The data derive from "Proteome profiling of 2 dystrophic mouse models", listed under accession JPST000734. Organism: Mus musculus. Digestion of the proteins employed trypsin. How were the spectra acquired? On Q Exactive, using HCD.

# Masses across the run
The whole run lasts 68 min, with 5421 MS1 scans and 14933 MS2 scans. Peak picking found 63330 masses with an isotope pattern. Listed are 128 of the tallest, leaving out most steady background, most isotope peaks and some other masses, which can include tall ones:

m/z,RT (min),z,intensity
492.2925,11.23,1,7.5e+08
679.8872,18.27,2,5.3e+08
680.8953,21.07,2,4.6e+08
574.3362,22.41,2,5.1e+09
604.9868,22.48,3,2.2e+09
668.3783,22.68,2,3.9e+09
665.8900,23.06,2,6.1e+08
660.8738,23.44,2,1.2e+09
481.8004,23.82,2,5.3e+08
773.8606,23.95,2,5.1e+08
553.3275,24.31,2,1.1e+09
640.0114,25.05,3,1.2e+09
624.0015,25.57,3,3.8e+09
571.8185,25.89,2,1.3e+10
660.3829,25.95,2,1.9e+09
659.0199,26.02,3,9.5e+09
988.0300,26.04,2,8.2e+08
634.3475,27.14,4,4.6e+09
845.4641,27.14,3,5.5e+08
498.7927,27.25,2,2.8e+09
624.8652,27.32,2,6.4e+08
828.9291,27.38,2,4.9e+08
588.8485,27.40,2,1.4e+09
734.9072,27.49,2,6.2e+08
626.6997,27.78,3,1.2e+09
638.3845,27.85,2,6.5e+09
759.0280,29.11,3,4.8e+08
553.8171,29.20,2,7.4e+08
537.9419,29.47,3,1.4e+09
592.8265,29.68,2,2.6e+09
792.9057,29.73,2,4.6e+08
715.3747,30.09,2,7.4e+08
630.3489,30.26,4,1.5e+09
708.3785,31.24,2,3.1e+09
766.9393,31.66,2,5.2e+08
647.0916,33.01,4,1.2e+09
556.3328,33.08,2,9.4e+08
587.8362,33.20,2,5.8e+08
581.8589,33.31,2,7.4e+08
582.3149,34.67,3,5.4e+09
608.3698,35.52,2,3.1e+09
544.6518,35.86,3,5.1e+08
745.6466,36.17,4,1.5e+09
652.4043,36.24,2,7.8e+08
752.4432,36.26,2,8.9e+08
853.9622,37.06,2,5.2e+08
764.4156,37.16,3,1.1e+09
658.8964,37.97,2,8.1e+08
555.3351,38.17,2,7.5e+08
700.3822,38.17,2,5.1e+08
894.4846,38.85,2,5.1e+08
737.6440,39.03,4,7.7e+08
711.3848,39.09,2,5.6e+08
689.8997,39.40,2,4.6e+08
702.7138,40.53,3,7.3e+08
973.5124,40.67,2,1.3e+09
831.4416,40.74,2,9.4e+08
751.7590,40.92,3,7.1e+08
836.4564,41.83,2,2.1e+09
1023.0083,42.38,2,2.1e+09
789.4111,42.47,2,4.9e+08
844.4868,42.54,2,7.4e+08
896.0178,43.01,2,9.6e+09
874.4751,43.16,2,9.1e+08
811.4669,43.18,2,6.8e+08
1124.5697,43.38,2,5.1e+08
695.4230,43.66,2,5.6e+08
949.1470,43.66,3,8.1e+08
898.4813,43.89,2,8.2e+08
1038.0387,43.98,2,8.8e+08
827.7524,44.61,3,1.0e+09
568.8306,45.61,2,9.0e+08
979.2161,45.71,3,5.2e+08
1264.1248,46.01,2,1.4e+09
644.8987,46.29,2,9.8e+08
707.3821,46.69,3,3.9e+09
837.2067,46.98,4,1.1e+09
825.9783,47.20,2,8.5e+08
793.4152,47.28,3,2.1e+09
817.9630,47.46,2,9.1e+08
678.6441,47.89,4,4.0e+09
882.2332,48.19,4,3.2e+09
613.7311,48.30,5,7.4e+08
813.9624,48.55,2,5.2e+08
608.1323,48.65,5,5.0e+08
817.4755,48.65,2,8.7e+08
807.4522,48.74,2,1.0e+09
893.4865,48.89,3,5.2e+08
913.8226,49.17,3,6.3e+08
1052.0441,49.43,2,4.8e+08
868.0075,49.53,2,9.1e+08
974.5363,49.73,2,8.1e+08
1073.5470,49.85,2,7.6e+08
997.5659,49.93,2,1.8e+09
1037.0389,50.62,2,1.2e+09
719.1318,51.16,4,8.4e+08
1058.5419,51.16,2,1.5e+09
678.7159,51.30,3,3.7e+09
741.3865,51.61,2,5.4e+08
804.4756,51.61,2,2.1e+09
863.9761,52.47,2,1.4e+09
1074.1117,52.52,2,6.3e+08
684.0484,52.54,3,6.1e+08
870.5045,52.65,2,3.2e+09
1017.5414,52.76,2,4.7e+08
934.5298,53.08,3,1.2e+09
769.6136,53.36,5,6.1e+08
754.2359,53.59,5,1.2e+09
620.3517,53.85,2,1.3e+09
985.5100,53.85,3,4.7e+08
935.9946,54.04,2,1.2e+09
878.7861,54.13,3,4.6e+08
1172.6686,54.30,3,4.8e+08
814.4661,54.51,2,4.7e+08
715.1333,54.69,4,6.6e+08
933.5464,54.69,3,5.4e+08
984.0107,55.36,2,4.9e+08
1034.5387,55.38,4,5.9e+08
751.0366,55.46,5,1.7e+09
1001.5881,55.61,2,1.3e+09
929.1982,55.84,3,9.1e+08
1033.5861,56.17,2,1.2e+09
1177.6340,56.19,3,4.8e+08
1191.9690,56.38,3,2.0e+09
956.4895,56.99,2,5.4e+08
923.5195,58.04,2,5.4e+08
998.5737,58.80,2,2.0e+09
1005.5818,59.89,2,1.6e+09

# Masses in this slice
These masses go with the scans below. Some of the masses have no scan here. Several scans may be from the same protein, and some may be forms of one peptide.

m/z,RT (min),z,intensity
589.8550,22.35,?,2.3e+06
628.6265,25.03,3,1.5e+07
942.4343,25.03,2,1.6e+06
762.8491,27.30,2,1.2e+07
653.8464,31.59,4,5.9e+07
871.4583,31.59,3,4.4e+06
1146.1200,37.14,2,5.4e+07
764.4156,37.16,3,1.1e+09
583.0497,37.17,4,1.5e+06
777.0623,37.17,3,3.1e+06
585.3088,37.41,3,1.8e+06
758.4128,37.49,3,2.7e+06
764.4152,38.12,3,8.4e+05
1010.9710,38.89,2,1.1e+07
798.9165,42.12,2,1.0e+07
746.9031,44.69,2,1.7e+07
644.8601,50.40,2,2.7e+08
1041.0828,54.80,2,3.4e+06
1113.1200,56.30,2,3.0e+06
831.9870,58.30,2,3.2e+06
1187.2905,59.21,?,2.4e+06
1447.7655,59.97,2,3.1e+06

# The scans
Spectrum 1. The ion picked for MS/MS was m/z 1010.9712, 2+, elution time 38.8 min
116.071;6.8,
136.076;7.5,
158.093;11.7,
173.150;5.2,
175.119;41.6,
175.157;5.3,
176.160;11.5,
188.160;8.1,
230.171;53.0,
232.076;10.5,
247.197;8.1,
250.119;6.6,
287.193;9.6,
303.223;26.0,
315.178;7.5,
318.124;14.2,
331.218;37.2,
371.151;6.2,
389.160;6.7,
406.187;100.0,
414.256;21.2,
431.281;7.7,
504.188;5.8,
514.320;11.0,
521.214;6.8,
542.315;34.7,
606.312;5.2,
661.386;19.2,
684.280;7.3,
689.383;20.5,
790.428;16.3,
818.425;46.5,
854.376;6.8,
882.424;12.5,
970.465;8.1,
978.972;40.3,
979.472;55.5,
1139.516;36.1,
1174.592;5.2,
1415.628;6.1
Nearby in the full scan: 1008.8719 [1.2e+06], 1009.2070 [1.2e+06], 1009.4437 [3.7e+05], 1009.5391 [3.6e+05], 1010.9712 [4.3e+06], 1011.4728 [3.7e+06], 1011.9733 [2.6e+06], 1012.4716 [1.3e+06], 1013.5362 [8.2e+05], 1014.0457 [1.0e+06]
Assignment: [TMT6plex]-TM[Oxidation]QFEPSTAVYDAC[Carbamidomethyl]R
How sure: 99%
From: Talin-2 (Tln2, Q71LX4)
Peak identities: [(175.119, "y1"), (406.187, "y3"), (521.214, "y4"), (684.280, "y5"), (854.376, "y7"), (1139.516, "y10"), (1415.628, "y12"), (331.218, "b1"), (606.312, "b3"), (882.424, "b5"), (979.472, "b6"), (158.093, "y1-NH3"), (318.124, "y2-NH3"), (389.160, "y3-NH3"), (504.188, "y4-NH3"), (414.256, "b2-CH4SO"), (542.315, "b3-CH4SO"), (689.383, "b4-CH4SO"), (818.425, "b5-CH4SO"), (1174.592, "b9-CH4SO"), (303.223, "a1"), (978.972, "p-CH4SO²⁺"), (232.076, "internal AC[Carbamidomethyl]"), (136.076, "Imm-Y"), (230.171, "cleaved tag")]

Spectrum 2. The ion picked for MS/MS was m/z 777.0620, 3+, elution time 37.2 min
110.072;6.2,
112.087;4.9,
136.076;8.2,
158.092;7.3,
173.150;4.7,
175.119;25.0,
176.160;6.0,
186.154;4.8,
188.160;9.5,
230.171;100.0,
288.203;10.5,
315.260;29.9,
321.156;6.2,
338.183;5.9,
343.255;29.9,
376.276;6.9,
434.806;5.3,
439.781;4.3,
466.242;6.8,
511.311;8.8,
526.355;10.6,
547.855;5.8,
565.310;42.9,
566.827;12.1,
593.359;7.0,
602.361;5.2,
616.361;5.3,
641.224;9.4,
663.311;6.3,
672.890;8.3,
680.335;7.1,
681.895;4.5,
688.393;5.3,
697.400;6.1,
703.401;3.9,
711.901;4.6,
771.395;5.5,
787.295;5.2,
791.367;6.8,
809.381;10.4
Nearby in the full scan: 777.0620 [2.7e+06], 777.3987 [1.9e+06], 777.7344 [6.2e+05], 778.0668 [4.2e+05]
Assignment: [TMT6plex]-LPAK[TMT6plex]PEVSSDEDVQYR with a calcium ion in place of two protons (+37.947 Da) (unlocalised)
How sure: 90%
From: Trifunctional enzyme subunit alpha, mitochondrial (Hadha, Q8BMS1)
Peak identities: [(175.119, "y1"), (338.183, "y2"), (466.242, "y3"), (565.310, "y4"), (680.335, "y5"), (809.381, "y6"), (343.255, "b1"), (434.806, "b4²⁺"), (566.827, "b6²⁺"), (616.361, "b7²⁺"), (158.092, "y1-NH3"), (321.156, "y2-NH3"), (663.311, "y5-NH3"), (791.367, "y6-H2O"), (315.260, "a1"), (771.395, "p-NH3³⁺"), (526.355, "internal PAK[TMT6plex]"), (112.087, "Imm-R-NH3"), (136.076, "Imm-Y"), (230.171, "cleaved tag")]

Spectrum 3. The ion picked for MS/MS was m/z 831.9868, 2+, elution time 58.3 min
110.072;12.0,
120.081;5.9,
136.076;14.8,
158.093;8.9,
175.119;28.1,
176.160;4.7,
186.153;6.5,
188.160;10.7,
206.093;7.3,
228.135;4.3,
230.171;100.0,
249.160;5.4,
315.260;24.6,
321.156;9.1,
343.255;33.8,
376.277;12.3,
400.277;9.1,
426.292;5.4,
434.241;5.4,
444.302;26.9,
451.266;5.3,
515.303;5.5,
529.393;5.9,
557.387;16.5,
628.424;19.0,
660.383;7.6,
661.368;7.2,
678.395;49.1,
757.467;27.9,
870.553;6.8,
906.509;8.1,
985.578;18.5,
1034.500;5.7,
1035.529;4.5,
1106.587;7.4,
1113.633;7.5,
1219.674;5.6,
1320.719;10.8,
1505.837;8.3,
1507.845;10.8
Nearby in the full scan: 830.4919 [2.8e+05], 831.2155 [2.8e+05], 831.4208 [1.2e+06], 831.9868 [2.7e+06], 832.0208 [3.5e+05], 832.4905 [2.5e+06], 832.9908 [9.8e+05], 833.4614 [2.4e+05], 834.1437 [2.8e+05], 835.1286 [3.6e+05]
Assignment: [TMT6plex]-LTLAELN[Deamidated]QVLYR
How sure: 99%
From: Glycogen debranching enzyme (Agl, F8VPN4)
Peak identities: [(175.119, "y1"), (451.266, "y3"), (678.395, "y5"), (906.509, "y7"), (1106.587, "y9"), (1219.674, "y10"), (1320.719, "y11"), (343.255, "b1"), (444.302, "b2"), (557.387, "b3"), (628.424, "b4"), (757.467, "b5"), (870.553, "b6"), (985.578, "b7"), (1113.633, "b8"), (158.093, "y1-NH3"), (321.156, "y2-NH3"), (434.241, "y3-NH3"), (661.368, "y5-NH3"), (426.292, "b2-H2O"), (315.260, "a1"), (529.393, "a3"), (228.135, "internal QV"), (136.076, "Imm-Y"), (230.171, "cleaved tag")]

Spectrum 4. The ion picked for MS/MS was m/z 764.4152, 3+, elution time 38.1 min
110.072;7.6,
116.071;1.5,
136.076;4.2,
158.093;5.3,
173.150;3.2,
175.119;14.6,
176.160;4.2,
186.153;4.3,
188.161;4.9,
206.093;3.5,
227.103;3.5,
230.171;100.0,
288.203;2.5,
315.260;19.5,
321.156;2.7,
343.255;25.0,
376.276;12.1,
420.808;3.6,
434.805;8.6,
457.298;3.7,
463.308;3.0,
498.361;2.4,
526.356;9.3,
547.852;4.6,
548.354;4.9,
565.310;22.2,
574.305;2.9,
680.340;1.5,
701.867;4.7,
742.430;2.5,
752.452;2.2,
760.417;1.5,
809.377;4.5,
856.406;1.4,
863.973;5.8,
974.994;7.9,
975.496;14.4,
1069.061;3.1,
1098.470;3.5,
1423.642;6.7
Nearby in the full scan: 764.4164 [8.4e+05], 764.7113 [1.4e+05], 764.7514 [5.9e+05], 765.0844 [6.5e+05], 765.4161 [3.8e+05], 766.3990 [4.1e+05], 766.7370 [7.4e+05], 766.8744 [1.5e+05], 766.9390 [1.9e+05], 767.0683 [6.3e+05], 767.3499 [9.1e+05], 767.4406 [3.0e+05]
Compared with scan 2, this peptide measures about 37.94 Da lighter. The peaks in common include scan 2's b1, b4²⁺, y1, y4, y5 and y6. Shifted by that mass, divided by the ion's charge: that scan's b6²⁺ to 547.852.
Assignment: [TMT6plex]-LPAK[TMT6plex]PEVSSDEDVQYR
How sure: 99%
From: Trifunctional enzyme subunit alpha, mitochondrial (Hadha, Q8BMS1)
Peak identities: [(175.119, "y1"), (565.310, "y4"), (680.340, "y5"), (809.377, "y6"), (1098.470, "y9"), (1423.642, "y12"), (974.994, "y15²⁺"), (343.255, "b1"), (434.805, "b4²⁺"), (547.852, "b6²⁺"), (863.973, "b12²⁺"), (158.093, "y1-NH3"), (321.156, "y2-NH3"), (315.260, "a1"), (526.356, "internal PAK[TMT6plex]"), (752.452, "internal PAK[TMT6plex]PE"), (136.076, "Imm-Y"), (230.171, "cleaved tag"), (548.354, "b6²⁺+i"), (975.496, "y15²⁺+i")]

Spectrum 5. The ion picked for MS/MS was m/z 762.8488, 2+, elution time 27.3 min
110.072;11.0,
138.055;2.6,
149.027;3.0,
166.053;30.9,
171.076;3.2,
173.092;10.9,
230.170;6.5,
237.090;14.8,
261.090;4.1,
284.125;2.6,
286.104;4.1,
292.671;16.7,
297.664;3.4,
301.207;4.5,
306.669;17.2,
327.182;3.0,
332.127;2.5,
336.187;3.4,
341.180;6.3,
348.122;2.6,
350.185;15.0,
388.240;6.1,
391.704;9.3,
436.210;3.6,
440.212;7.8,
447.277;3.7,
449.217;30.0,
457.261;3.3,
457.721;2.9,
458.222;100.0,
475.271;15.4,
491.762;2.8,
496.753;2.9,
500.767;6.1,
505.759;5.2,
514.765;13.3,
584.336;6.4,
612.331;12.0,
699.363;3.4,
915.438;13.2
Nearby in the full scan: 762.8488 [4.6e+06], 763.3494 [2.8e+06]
Assignment: [TMT6plex]-ASSHSTDLMEAM[Oxidation]
How sure: 99%
From: Isoform M1 of Pyruvate kinase PKM (Pkm, P52480-2)
Peak identities: [(166.053, "y1"), (237.090, "y2"), (301.207, "b1"), (388.240, "b2"), (475.271, "b3"), (612.331, "b4"), (699.363, "b5"), (915.438, "b7"), (458.222, "b7²⁺"), (514.765, "b8²⁺"), (173.092, "y2-CH4SO"), (348.122, "y3-H2O"), (457.261, "b3-H2O"), (391.704, "b6-H2O²⁺"), (449.217, "b7-H2O²⁺"), (505.759, "b8-H2O²⁺"), (447.277, "a3"), (584.336, "a4"), (261.090, "internal ME"), (332.127, "internal MEA"), (110.072, "Imm-H"), (230.170, "cleaved tag")]

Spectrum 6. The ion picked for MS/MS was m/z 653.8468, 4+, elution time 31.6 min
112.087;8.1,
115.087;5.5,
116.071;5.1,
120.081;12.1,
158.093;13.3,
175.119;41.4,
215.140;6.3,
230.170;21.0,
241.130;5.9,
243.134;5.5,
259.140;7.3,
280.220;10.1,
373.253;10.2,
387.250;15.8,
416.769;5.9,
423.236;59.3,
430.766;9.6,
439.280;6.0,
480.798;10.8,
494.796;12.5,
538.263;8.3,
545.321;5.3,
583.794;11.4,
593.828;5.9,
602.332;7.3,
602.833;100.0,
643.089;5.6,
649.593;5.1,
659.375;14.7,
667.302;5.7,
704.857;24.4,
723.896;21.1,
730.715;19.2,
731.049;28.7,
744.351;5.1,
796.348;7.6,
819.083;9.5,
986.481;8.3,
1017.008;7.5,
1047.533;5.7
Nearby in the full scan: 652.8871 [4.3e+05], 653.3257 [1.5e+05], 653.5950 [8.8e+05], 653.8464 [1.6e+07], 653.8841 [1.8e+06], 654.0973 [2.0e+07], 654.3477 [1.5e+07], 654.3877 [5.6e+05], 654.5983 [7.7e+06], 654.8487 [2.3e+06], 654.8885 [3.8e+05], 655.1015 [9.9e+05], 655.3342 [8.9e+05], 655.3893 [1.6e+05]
Assignment: [TMT6plex]-K[TMT6plex]GESQTDIEITREEDFTR
How sure: 99%
From: T-complex protein 1 subunit gamma (Cct3, P80318)
Peak identities: [(175.119, "y1"), (423.236, "y3"), (538.263, "y4"), (667.302, "y5"), (796.348, "y6"), (583.794, "y9²⁺"), (704.857, "y11²⁺"), (387.250, "b3²⁺"), (430.766, "b4²⁺"), (494.796, "b5²⁺"), (545.321, "b6²⁺"), (602.833, "b7²⁺"), (659.375, "b8²⁺"), (723.896, "b9²⁺"), (730.715, "b15³⁺"), (158.093, "y1-NH3"), (259.140, "y2-NH3"), (593.828, "b7-H2O²⁺"), (649.593, "p-NH3⁴⁺"), (215.140, "internal IT"), (243.134, "internal IE"), (112.087, "Imm-R-NH3"), (120.081, "Imm-F"), (230.170, "cleaved tag"), (731.049, "b15³⁺+i")]

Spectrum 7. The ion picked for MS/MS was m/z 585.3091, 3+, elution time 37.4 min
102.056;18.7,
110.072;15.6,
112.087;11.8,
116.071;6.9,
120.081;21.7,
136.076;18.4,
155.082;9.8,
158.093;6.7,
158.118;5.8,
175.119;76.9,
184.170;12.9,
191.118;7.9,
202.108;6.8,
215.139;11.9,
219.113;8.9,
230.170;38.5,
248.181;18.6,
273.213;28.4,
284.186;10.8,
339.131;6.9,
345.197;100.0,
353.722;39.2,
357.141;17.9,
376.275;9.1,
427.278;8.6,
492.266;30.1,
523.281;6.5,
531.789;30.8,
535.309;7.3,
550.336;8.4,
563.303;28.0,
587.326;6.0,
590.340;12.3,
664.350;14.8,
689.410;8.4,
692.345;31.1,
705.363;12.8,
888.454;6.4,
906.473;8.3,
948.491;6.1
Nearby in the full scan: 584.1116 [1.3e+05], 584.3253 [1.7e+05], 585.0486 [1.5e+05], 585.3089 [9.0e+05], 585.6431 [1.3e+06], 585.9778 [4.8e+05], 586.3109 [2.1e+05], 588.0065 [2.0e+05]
Assignment: [TMT6plex]-N[Deamidated]FAEPGSDVYLRR
How sure: 99%
From: Glycogen debranching enzyme (Agl, F8VPN4)
Peak identities: [(175.119, "y1"), (353.722, "y5²⁺"), (531.789, "y9²⁺"), (705.363, "y12²⁺"), (345.197, "b1"), (492.266, "b2"), (563.303, "b3"), (692.345, "b4"), (158.093, "y1-NH3"), (427.278, "y3-NH3"), (590.340, "y4-NH3"), (689.410, "y5-NH3"), (948.491, "y8-NH3"), (535.309, "a3"), (664.350, "a4"), (155.082, "internal PG"), (191.118, "internal FA-CO"), (219.113, "internal FA"), (357.141, "internal PGSD"), (102.056, "Imm-E"), (112.087, "Imm-R-NH3"), (120.081, "Imm-F"), (136.076, "Imm-Y"), (230.170, "cleaved tag")]

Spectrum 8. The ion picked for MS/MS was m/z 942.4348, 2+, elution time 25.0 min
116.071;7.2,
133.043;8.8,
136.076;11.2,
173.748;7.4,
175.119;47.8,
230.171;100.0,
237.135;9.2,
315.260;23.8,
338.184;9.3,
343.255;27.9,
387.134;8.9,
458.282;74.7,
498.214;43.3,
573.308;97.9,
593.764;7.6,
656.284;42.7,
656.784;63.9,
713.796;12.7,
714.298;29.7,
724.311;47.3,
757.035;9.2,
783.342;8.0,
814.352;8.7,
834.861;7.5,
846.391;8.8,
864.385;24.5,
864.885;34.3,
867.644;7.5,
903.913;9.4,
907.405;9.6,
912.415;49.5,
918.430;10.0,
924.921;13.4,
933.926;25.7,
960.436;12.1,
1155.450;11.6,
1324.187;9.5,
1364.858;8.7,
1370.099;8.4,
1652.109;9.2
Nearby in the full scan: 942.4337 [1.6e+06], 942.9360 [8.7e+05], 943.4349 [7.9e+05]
Assignment: [TMT6plex]-LDDSSC[Carbamidomethyl]PRPEC[Carbamidomethyl]YR
How sure: 99%
From: Eukaryotic translation initiation factor 2 subunit 3, Y-linked (Eif2s3y, Q9Z0N2)
Peak identities: [(175.119, "y1"), (338.184, "y2"), (498.214, "y3"), (724.311, "y5"), (656.284, "y10²⁺"), (713.796, "y11²⁺"), (343.255, "b1"), (458.282, "b2"), (573.308, "b3"), (907.405, "b6"), (960.436, "y7-NH3"), (315.260, "a1"), (933.926, "p-NH3²⁺"), (387.134, "internal PEC[Carbamidomethyl]"), (133.043, "Imm-C(cam)"), (136.076, "Imm-Y"), (230.171, "cleaved tag"), (656.784, "y10²⁺+i")]

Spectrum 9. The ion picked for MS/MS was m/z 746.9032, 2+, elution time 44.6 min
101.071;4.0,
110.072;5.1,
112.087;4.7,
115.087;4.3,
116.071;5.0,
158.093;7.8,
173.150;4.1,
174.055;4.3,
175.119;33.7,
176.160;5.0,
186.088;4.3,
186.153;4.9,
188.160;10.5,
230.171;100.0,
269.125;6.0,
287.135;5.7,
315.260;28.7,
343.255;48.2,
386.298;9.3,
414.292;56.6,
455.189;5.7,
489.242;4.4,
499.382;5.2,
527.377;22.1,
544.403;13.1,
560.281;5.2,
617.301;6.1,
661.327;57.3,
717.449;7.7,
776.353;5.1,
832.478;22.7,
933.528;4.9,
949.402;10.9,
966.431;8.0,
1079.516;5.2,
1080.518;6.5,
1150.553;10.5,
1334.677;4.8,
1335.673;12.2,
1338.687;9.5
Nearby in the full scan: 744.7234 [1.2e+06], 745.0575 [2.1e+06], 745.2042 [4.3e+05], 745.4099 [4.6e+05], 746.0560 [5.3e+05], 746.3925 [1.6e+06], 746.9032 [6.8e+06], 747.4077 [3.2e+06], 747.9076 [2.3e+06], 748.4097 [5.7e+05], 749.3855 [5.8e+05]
Assignment: [TMT6plex]-LAIW[Trp->Kynurenin]DTAGQER
How sure: 90%
From: Ras-related protein Rab-18 (Rab18, P35293) (or a close relative)
Peak identities: [(175.119, "y1"), (489.242, "y4"), (560.281, "y5"), (661.327, "y6"), (776.353, "y7"), (966.431, "y8"), (1079.516, "y9"), (1150.553, "y10"), (343.255, "b1"), (414.292, "b2"), (527.377, "b3"), (717.449, "b4"), (832.478, "b5"), (933.528, "b6"), (158.093, "y1-NH3"), (287.135, "y2-NH3"), (949.402, "y8-NH3"), (315.260, "a1"), (386.298, "a2"), (499.382, "a3"), (186.088, "internal GQ"), (101.071, "Imm-Q"), (112.087, "Imm-R-NH3"), (230.171, "cleaved tag"), (1080.518, "y9+i")]

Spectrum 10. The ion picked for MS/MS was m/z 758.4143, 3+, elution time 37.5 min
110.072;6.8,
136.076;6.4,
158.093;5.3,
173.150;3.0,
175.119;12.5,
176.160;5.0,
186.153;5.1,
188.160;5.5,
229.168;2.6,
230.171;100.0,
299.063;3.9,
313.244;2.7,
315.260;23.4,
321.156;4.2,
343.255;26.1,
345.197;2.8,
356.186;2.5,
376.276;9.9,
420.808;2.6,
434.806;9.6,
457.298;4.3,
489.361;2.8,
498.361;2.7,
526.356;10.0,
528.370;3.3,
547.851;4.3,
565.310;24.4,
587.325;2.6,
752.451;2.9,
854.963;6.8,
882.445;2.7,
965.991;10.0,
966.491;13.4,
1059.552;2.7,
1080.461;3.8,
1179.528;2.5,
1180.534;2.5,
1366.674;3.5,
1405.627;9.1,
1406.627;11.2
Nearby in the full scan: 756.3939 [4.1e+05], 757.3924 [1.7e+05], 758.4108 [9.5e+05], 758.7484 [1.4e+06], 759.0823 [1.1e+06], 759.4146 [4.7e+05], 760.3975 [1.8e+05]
Assignment: [TMT6plex]-LPAK[TMT6plex]PEVSSD[Dehydrated]EDVQYR
How sure: 15%
Competing matches: [TMT6plex]-LPAK[TMT6plex]PEVSSDED[Dehydrated]VQYR (15%); none of these (70%)
The doubt is over which residue is modified.
From: Trifunctional enzyme subunit alpha, mitochondrial (Hadha, Q8BMS1), if the peptide is right
Peak identities (best match): [(175.119, "y1"), (565.310, "y4"), (1080.461, "y9"), (1179.528, "y10"), (1405.627, "y12"), (965.991, "y15²⁺"), (343.255, "b1"), (434.806, "b4²⁺"), (547.851, "b6²⁺"), (854.963, "b12²⁺"), (158.093, "y1-NH3"), (321.156, "y2-NH3"), (315.260, "a1"), (526.356, "internal PAK[TMT6plex]"), (752.451, "internal PAK[TMT6plex]PE"), (136.076, "Imm-Y"), (230.171, "cleaved tag"), (966.491, "y15²⁺+i"), (1180.534, "y10+i"), (1406.627, "y12+i")]

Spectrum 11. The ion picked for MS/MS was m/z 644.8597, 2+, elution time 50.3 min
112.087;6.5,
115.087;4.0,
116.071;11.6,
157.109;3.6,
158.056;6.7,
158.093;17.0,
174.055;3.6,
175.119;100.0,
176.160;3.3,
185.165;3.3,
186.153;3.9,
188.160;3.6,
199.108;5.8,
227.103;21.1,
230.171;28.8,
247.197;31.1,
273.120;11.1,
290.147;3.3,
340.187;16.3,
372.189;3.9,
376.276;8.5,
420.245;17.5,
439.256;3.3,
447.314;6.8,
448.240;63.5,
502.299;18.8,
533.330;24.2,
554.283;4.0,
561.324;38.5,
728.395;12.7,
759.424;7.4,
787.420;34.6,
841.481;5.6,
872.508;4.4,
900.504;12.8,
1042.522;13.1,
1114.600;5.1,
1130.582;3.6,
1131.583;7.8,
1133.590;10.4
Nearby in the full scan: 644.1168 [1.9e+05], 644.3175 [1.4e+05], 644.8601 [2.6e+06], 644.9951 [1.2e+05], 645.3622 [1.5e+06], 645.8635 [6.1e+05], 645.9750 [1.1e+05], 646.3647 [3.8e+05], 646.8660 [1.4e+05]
Assignment: [TMT6plex]-W[Dioxidation]LPELVDR
How sure: 90%
From: Methylmalonate-semialdehyde/malonate-semialdehyde dehydrogenase [acylating], mitochondrial (Aldh6a1, Q9EQ20)
Peak identities: [(175.119, "y1"), (290.147, "y2"), (502.299, "y4"), (728.395, "y6"), (841.481, "y7"), (448.240, "b1"), (561.324, "b2"), (787.420, "b4"), (900.504, "b5"), (1114.600, "b7"), (157.109, "y1-H2O"), (158.093, "y1-NH3"), (273.120, "y2-NH3"), (372.189, "y3-NH3"), (420.245, "a1"), (533.330, "a2"), (759.424, "a4"), (872.508, "a5"), (199.108, "internal PE-CO"), (227.103, "internal PE"), (340.187, "internal LPE"), (439.256, "internal PELV"), (554.283, "internal PELVD"), (112.087, "Imm-R-NH3"), (230.171, "cleaved tag")]

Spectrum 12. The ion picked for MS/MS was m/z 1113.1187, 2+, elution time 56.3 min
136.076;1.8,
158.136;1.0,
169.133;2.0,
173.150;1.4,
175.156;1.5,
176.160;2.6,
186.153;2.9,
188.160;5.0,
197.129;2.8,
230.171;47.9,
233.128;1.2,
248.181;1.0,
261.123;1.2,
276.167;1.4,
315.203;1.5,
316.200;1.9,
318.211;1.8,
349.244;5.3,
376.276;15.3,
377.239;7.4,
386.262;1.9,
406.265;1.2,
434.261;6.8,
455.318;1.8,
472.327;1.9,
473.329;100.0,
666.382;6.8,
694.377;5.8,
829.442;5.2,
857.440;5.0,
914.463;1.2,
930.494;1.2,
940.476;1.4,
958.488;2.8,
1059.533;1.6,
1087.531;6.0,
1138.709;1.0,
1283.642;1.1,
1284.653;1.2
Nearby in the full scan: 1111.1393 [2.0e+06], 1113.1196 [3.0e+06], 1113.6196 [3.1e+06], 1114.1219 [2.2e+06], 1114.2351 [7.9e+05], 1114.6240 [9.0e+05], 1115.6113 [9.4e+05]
Assignment: [TMT6plex]-FGPYYTEPVIAGLDPK[TMT6plex]
How sure: 99%
From: Proteasome subunit beta type-3 (Psmb3, Q9R1P1)
Peak identities: [(376.276, "y1"), (473.329, "y2"), (1138.709, "y9"), (377.239, "b1"), (434.261, "b2"), (694.377, "b4"), (857.440, "b5"), (958.488, "b6"), (1087.531, "b7"), (1283.642, "b9"), (455.318, "y2-H2O"), (940.476, "b6-H2O"), (349.244, "a1"), (406.265, "a2"), (666.382, "a4"), (829.442, "a5"), (930.494, "a6"), (1059.533, "a7"), (169.133, "internal PV-CO"), (197.129, "internal PV"), (233.128, "internal PY-CO"), (261.123, "internal PY"), (136.076, "Imm-Y"), (230.171, "cleaved tag"), (1284.653, "b9+i")]

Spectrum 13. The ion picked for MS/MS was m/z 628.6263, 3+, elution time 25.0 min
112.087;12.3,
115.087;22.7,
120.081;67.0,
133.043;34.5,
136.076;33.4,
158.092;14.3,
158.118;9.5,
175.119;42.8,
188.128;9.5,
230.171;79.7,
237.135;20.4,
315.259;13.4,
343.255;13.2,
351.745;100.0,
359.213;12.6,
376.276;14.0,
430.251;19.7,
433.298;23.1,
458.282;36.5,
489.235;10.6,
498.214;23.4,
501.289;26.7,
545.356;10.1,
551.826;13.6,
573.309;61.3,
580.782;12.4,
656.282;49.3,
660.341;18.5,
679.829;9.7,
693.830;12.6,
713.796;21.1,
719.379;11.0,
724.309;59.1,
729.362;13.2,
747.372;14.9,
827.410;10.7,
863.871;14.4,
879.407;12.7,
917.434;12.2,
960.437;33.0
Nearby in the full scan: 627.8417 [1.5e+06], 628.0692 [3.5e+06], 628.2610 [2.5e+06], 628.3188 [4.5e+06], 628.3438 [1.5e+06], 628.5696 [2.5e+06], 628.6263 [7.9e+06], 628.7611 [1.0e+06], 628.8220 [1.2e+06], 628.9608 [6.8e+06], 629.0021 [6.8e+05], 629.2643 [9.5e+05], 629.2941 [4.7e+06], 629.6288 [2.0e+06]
The same neutral mass as scan 8, in a different charge state and at about the same time. Recurring here: that scan's b1, b2, b3, y1, y3, y5, y10²⁺ and y11²⁺.
Assignment: [TMT6plex]-LDDSSC[Carbamidomethyl]PRPEC[Carbamidomethyl]YR
How sure: 99%
From: Eukaryotic translation initiation factor 2 subunit 3, Y-linked (Eif2s3y, Q9Z0N2)
Peak identities: [(175.119, "y1"), (498.214, "y3"), (724.309, "y5"), (489.235, "y7²⁺"), (656.282, "y10²⁺"), (713.796, "y11²⁺"), (343.255, "b1"), (458.282, "b2"), (573.309, "b3"), (660.341, "b4"), (747.372, "b5"), (580.782, "b8²⁺"), (693.830, "b10²⁺"), (158.092, "y1-NH3"), (960.437, "y7-NH3"), (729.362, "b5-H2O"), (315.259, "a1"), (719.379, "a5"), (112.087, "Imm-R-NH3"), (133.043, "Imm-C(cam)"), (136.076, "Imm-Y"), (230.171, "cleaved tag")]

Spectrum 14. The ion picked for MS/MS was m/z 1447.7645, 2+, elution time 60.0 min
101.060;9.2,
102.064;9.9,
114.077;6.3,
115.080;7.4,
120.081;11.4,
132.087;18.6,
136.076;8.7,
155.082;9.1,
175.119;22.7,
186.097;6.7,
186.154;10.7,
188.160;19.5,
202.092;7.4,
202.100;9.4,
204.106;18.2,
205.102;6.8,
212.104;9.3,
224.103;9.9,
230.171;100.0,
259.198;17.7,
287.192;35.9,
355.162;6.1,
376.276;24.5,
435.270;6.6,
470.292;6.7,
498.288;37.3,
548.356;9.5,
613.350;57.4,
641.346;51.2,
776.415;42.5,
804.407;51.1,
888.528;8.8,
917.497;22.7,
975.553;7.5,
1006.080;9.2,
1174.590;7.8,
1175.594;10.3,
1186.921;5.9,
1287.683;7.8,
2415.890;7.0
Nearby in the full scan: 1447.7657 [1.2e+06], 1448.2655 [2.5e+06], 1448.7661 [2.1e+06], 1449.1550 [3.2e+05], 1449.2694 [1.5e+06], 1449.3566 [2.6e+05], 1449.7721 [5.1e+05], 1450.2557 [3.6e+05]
Assignment: [TMT6plex]-GPNE[Methyl]YIQEIEFENLSPGSVIIFR
How sure: 90%
From: Glycogen debranching enzyme (Agl, F8VPN4)
Peak identities: [(175.119, "y1"), (435.270, "y3"), (548.356, "y4"), (888.528, "y8"), (975.553, "y9"), (287.192, "b1"), (498.288, "b3"), (641.346, "b4"), (804.407, "b5"), (917.497, "b6"), (1174.590, "b8"), (1287.683, "b9"), (259.198, "a1"), (470.292, "a3"), (613.350, "a4"), (776.415, "a5"), (155.082, "internal PG"), (212.104, "internal PN"), (355.162, "internal PNE[Methyl]"), (120.081, "Imm-F"), (136.076, "Imm-Y"), (230.171, "cleaved tag"), (1175.594, "b8+i")]

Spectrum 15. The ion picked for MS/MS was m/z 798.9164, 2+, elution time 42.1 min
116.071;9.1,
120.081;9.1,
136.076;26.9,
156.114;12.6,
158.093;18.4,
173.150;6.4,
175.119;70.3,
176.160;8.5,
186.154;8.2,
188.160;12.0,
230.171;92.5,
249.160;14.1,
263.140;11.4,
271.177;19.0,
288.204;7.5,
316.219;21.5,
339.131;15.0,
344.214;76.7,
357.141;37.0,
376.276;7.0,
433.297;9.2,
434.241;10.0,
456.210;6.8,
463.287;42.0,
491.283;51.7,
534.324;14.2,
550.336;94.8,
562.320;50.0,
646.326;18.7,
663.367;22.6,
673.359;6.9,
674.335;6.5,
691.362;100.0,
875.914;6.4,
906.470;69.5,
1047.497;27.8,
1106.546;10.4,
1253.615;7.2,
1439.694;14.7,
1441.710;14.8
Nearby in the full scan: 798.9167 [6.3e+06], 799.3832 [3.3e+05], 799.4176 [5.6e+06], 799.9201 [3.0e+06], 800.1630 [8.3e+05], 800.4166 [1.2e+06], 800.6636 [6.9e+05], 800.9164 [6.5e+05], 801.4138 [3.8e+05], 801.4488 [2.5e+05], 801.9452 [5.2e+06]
Assignment: [TMT6plex]-NFAEPGSDVYLR
How sure: 99%
From: Glycogen debranching enzyme (Agl, F8VPN4)
Peak identities: [(175.119, "y1"), (288.204, "y2"), (550.336, "y4"), (906.470, "y8"), (1106.546, "y10"), (1253.615, "y11"), (344.214, "b1"), (491.283, "b2"), (562.320, "b3"), (691.362, "b4"), (1047.497, "b8"), (158.093, "y1-NH3"), (271.177, "y2-NH3"), (434.241, "y3-NH3"), (673.359, "b4-H2O"), (674.335, "b4-NH3"), (316.219, "a1"), (463.287, "a2"), (534.324, "a3"), (663.367, "a4"), (263.140, "internal VY"), (357.141, "internal PGSD"), (456.210, "internal PGSDV"), (120.081, "Imm-F"), (136.076, "Imm-Y"), (230.171, "cleaved tag")]

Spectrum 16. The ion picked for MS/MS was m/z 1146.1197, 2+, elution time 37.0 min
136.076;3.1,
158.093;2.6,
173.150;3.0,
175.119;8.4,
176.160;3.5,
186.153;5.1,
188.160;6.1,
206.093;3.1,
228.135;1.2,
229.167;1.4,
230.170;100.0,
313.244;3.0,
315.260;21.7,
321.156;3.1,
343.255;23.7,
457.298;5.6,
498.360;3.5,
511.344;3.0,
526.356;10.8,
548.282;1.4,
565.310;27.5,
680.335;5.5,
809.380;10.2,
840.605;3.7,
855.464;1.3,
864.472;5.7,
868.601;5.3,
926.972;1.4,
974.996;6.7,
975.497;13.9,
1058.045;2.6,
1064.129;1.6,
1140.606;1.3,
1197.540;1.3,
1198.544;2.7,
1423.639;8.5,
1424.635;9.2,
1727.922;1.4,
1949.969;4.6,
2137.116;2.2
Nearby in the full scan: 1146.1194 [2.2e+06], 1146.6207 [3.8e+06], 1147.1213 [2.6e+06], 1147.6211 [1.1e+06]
The same neutral mass as scan 4, at another charge. Shared peaks include scan 4's b1, y1, y4, y5, y6, y12 and y15²⁺.
Assignment: [TMT6plex]-LPAK[TMT6plex]PEVSSDEDVQYR
How sure: 99%
From: Trifunctional enzyme subunit alpha, mitochondrial (Hadha, Q8BMS1)
Peak identities: [(175.119, "y1"), (565.310, "y4"), (680.335, "y5"), (809.380, "y6"), (1197.540, "y10"), (1423.639, "y12"), (974.996, "y15²⁺"), (343.255, "b1"), (511.344, "b3"), (868.601, "b4"), (158.093, "y1-NH3"), (321.156, "y2-NH3"), (548.282, "y4-NH3"), (315.260, "a1"), (840.605, "a4"), (228.135, "internal VQ"), (526.356, "internal PAK[TMT6plex]"), (136.076, "Imm-Y"), (230.170, "cleaved tag"), (975.497, "y15²⁺+i"), (1424.635, "y12+i")]

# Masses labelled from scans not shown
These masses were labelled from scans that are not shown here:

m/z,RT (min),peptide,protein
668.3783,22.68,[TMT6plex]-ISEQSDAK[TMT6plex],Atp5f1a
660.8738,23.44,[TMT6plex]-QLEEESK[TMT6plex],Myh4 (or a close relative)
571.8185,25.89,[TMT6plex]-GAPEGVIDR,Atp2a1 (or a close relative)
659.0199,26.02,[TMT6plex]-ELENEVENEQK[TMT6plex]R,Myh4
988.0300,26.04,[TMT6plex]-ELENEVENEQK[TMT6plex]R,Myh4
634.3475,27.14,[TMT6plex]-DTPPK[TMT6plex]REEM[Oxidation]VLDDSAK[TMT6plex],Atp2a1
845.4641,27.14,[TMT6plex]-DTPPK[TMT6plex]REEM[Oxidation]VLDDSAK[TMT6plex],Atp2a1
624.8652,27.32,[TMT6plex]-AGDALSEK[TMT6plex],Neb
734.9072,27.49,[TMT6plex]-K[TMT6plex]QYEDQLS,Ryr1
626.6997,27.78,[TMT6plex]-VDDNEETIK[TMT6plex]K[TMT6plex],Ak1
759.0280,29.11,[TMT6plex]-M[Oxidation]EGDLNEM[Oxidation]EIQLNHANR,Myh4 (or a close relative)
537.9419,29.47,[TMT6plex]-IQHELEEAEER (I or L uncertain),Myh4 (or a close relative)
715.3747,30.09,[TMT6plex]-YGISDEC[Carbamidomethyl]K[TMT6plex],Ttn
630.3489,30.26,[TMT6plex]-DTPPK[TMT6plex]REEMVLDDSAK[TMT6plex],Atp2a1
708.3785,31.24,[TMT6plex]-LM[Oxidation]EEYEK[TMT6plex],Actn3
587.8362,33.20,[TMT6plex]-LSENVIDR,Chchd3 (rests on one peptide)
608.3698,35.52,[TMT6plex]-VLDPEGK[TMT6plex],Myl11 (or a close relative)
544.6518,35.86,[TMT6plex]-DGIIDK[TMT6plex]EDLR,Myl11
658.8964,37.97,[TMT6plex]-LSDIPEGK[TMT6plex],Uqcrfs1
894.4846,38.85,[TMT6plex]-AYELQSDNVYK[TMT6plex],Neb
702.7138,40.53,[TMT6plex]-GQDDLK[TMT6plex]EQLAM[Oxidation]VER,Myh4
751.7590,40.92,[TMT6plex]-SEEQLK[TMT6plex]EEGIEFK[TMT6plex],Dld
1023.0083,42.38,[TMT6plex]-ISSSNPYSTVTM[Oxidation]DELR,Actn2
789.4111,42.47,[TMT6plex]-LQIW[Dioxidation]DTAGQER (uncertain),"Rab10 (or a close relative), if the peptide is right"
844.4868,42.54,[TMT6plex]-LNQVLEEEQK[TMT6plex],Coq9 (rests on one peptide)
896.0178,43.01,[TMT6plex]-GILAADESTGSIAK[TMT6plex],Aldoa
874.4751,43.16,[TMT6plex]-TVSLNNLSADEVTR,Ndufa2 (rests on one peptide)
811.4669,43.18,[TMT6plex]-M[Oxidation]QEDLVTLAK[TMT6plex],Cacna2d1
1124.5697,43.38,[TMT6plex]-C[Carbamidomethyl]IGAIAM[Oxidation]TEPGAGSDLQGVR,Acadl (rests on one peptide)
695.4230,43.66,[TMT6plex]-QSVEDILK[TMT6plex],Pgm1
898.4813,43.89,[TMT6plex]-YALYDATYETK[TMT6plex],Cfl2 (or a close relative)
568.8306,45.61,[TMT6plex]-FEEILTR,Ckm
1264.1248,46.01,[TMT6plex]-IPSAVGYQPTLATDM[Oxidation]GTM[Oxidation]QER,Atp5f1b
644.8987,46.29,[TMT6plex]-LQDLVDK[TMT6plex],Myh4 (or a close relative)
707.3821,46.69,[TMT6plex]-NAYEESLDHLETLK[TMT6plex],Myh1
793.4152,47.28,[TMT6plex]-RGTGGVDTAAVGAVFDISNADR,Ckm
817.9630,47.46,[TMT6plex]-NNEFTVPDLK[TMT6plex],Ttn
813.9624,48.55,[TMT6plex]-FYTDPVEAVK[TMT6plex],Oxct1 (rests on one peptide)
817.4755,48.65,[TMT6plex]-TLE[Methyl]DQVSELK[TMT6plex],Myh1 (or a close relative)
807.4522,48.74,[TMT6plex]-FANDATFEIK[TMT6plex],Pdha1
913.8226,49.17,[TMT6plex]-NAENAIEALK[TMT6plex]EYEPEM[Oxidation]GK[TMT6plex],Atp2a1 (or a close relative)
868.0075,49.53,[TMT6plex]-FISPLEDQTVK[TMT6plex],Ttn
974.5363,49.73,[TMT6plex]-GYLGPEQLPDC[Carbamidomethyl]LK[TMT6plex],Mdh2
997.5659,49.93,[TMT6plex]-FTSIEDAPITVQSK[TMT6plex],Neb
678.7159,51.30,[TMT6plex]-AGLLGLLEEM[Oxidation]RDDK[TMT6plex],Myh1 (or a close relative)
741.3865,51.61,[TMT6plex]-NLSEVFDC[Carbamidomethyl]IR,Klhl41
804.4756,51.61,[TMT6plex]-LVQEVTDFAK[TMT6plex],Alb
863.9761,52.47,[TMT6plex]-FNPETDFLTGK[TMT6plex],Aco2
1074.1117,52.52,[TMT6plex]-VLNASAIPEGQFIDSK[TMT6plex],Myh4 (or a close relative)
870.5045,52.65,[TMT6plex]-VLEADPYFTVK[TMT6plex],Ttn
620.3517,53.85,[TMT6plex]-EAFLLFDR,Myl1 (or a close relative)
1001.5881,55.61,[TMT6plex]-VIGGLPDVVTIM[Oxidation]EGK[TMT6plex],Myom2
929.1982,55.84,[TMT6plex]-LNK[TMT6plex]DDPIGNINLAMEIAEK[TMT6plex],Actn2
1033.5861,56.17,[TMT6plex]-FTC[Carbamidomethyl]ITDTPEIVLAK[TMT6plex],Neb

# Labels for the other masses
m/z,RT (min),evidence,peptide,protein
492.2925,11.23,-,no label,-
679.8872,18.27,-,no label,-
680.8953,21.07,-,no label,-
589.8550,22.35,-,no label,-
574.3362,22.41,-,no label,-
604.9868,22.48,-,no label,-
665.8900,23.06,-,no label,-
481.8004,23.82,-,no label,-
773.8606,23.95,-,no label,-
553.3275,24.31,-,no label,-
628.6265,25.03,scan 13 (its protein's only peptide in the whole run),[TMT6plex]-LDDSSC[Carbamidomethyl]PRPEC[Carbamidomethyl]YR,Eif2s3y (rests on one peptide)
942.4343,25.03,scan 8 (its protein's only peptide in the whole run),[TMT6plex]-LDDSSC[Carbamidomethyl]PRPEC[Carbamidomethyl]YR,Eif2s3y (rests on one peptide)
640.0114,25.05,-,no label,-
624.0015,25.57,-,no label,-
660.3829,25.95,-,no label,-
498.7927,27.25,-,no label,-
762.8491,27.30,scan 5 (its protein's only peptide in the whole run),[TMT6plex]-ASSHSTDLMEAM[Oxidation],Pkm (rests on one peptide)
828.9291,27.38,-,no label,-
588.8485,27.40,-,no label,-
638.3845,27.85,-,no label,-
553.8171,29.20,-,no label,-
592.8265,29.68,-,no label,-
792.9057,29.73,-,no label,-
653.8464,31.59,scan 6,[TMT6plex]-K[TMT6plex]GESQTDIEITREEDFTR,Cct3
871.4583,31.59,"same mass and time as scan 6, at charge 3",[TMT6plex]-K[TMT6plex]GESQTDIEITREEDFTR,Cct3
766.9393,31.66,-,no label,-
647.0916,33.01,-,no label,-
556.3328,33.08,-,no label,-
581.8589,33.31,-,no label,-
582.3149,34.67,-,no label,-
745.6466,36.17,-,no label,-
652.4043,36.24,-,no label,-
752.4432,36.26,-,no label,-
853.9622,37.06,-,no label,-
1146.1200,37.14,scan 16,[TMT6plex]-LPAK[TMT6plex]PEVSSDEDVQYR,Hadha
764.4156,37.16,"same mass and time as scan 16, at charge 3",[TMT6plex]-LPAK[TMT6plex]PEVSSDEDVQYR,Hadha
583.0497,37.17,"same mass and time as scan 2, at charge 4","[TMT6plex]-LPAK[TMT6plex]PEVSSDEDVQYR plus a calcium ion in place of two protons (+37.947 Da), site not determined",Hadha
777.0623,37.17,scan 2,"[TMT6plex]-LPAK[TMT6plex]PEVSSDEDVQYR plus a calcium ion in place of two protons (+37.947 Da), site not determined",Hadha
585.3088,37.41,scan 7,[TMT6plex]-N[Deamidated]FAEPGSDVYLRR,Agl
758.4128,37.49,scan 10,[TMT6plex]-LPAK[TMT6plex]PEVSSD[Dehydrated]EDVQYR (only a guess),"Hadha, if the peptide is right"
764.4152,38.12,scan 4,[TMT6plex]-LPAK[TMT6plex]PEVSSDEDVQYR,Hadha
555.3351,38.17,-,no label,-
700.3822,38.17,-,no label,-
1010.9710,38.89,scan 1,[TMT6plex]-TM[Oxidation]QFEPSTAVYDAC[Carbamidomethyl]R,Tln2
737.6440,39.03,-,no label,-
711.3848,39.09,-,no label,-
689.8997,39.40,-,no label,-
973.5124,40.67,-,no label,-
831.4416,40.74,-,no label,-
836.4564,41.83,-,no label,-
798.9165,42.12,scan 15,[TMT6plex]-NFAEPGSDVYLR,Agl
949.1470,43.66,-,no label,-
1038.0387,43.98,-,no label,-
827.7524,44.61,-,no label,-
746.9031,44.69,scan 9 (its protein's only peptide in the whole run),[TMT6plex]-LAIW[Trp->Kynurenin]DTAGQER,Rab18 (or a close relative) (rests on one peptide)
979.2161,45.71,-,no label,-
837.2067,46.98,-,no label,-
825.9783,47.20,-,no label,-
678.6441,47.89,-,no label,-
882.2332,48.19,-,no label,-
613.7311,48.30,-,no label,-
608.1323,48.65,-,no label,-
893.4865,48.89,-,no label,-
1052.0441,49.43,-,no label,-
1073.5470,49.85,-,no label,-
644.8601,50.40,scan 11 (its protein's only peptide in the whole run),[TMT6plex]-W[Dioxidation]LPELVDR,Aldh6a1 (rests on one peptide)
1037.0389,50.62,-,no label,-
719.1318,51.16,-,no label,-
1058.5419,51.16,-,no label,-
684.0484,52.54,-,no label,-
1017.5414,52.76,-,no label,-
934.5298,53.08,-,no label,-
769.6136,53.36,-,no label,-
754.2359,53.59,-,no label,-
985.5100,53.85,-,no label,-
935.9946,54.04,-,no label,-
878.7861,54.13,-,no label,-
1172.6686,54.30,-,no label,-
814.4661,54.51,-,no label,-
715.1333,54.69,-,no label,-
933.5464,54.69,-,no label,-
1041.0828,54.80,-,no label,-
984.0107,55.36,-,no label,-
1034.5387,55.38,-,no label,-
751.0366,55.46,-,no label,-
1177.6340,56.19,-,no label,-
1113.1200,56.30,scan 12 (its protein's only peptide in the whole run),[TMT6plex]-FGPYYTEPVIAGLDPK[TMT6plex],Psmb3 (rests on one peptide)
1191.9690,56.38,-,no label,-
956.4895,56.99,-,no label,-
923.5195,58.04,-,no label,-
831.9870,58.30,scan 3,[TMT6plex]-LTLAELN[Deamidated]QVLYR,Agl
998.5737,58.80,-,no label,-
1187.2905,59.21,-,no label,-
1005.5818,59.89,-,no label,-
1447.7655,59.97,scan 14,[TMT6plex]-GPNE[Methyl]YIQEIEFENLSPGSVIIFR,Agl

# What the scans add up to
- Scans 3, 7, 14 and 15: 4 peptides of Glycogen debranching enzyme (Agl, F8VPN4). These scans cover residues 470-482, 827-849 and 899-910 of its 1532 residues.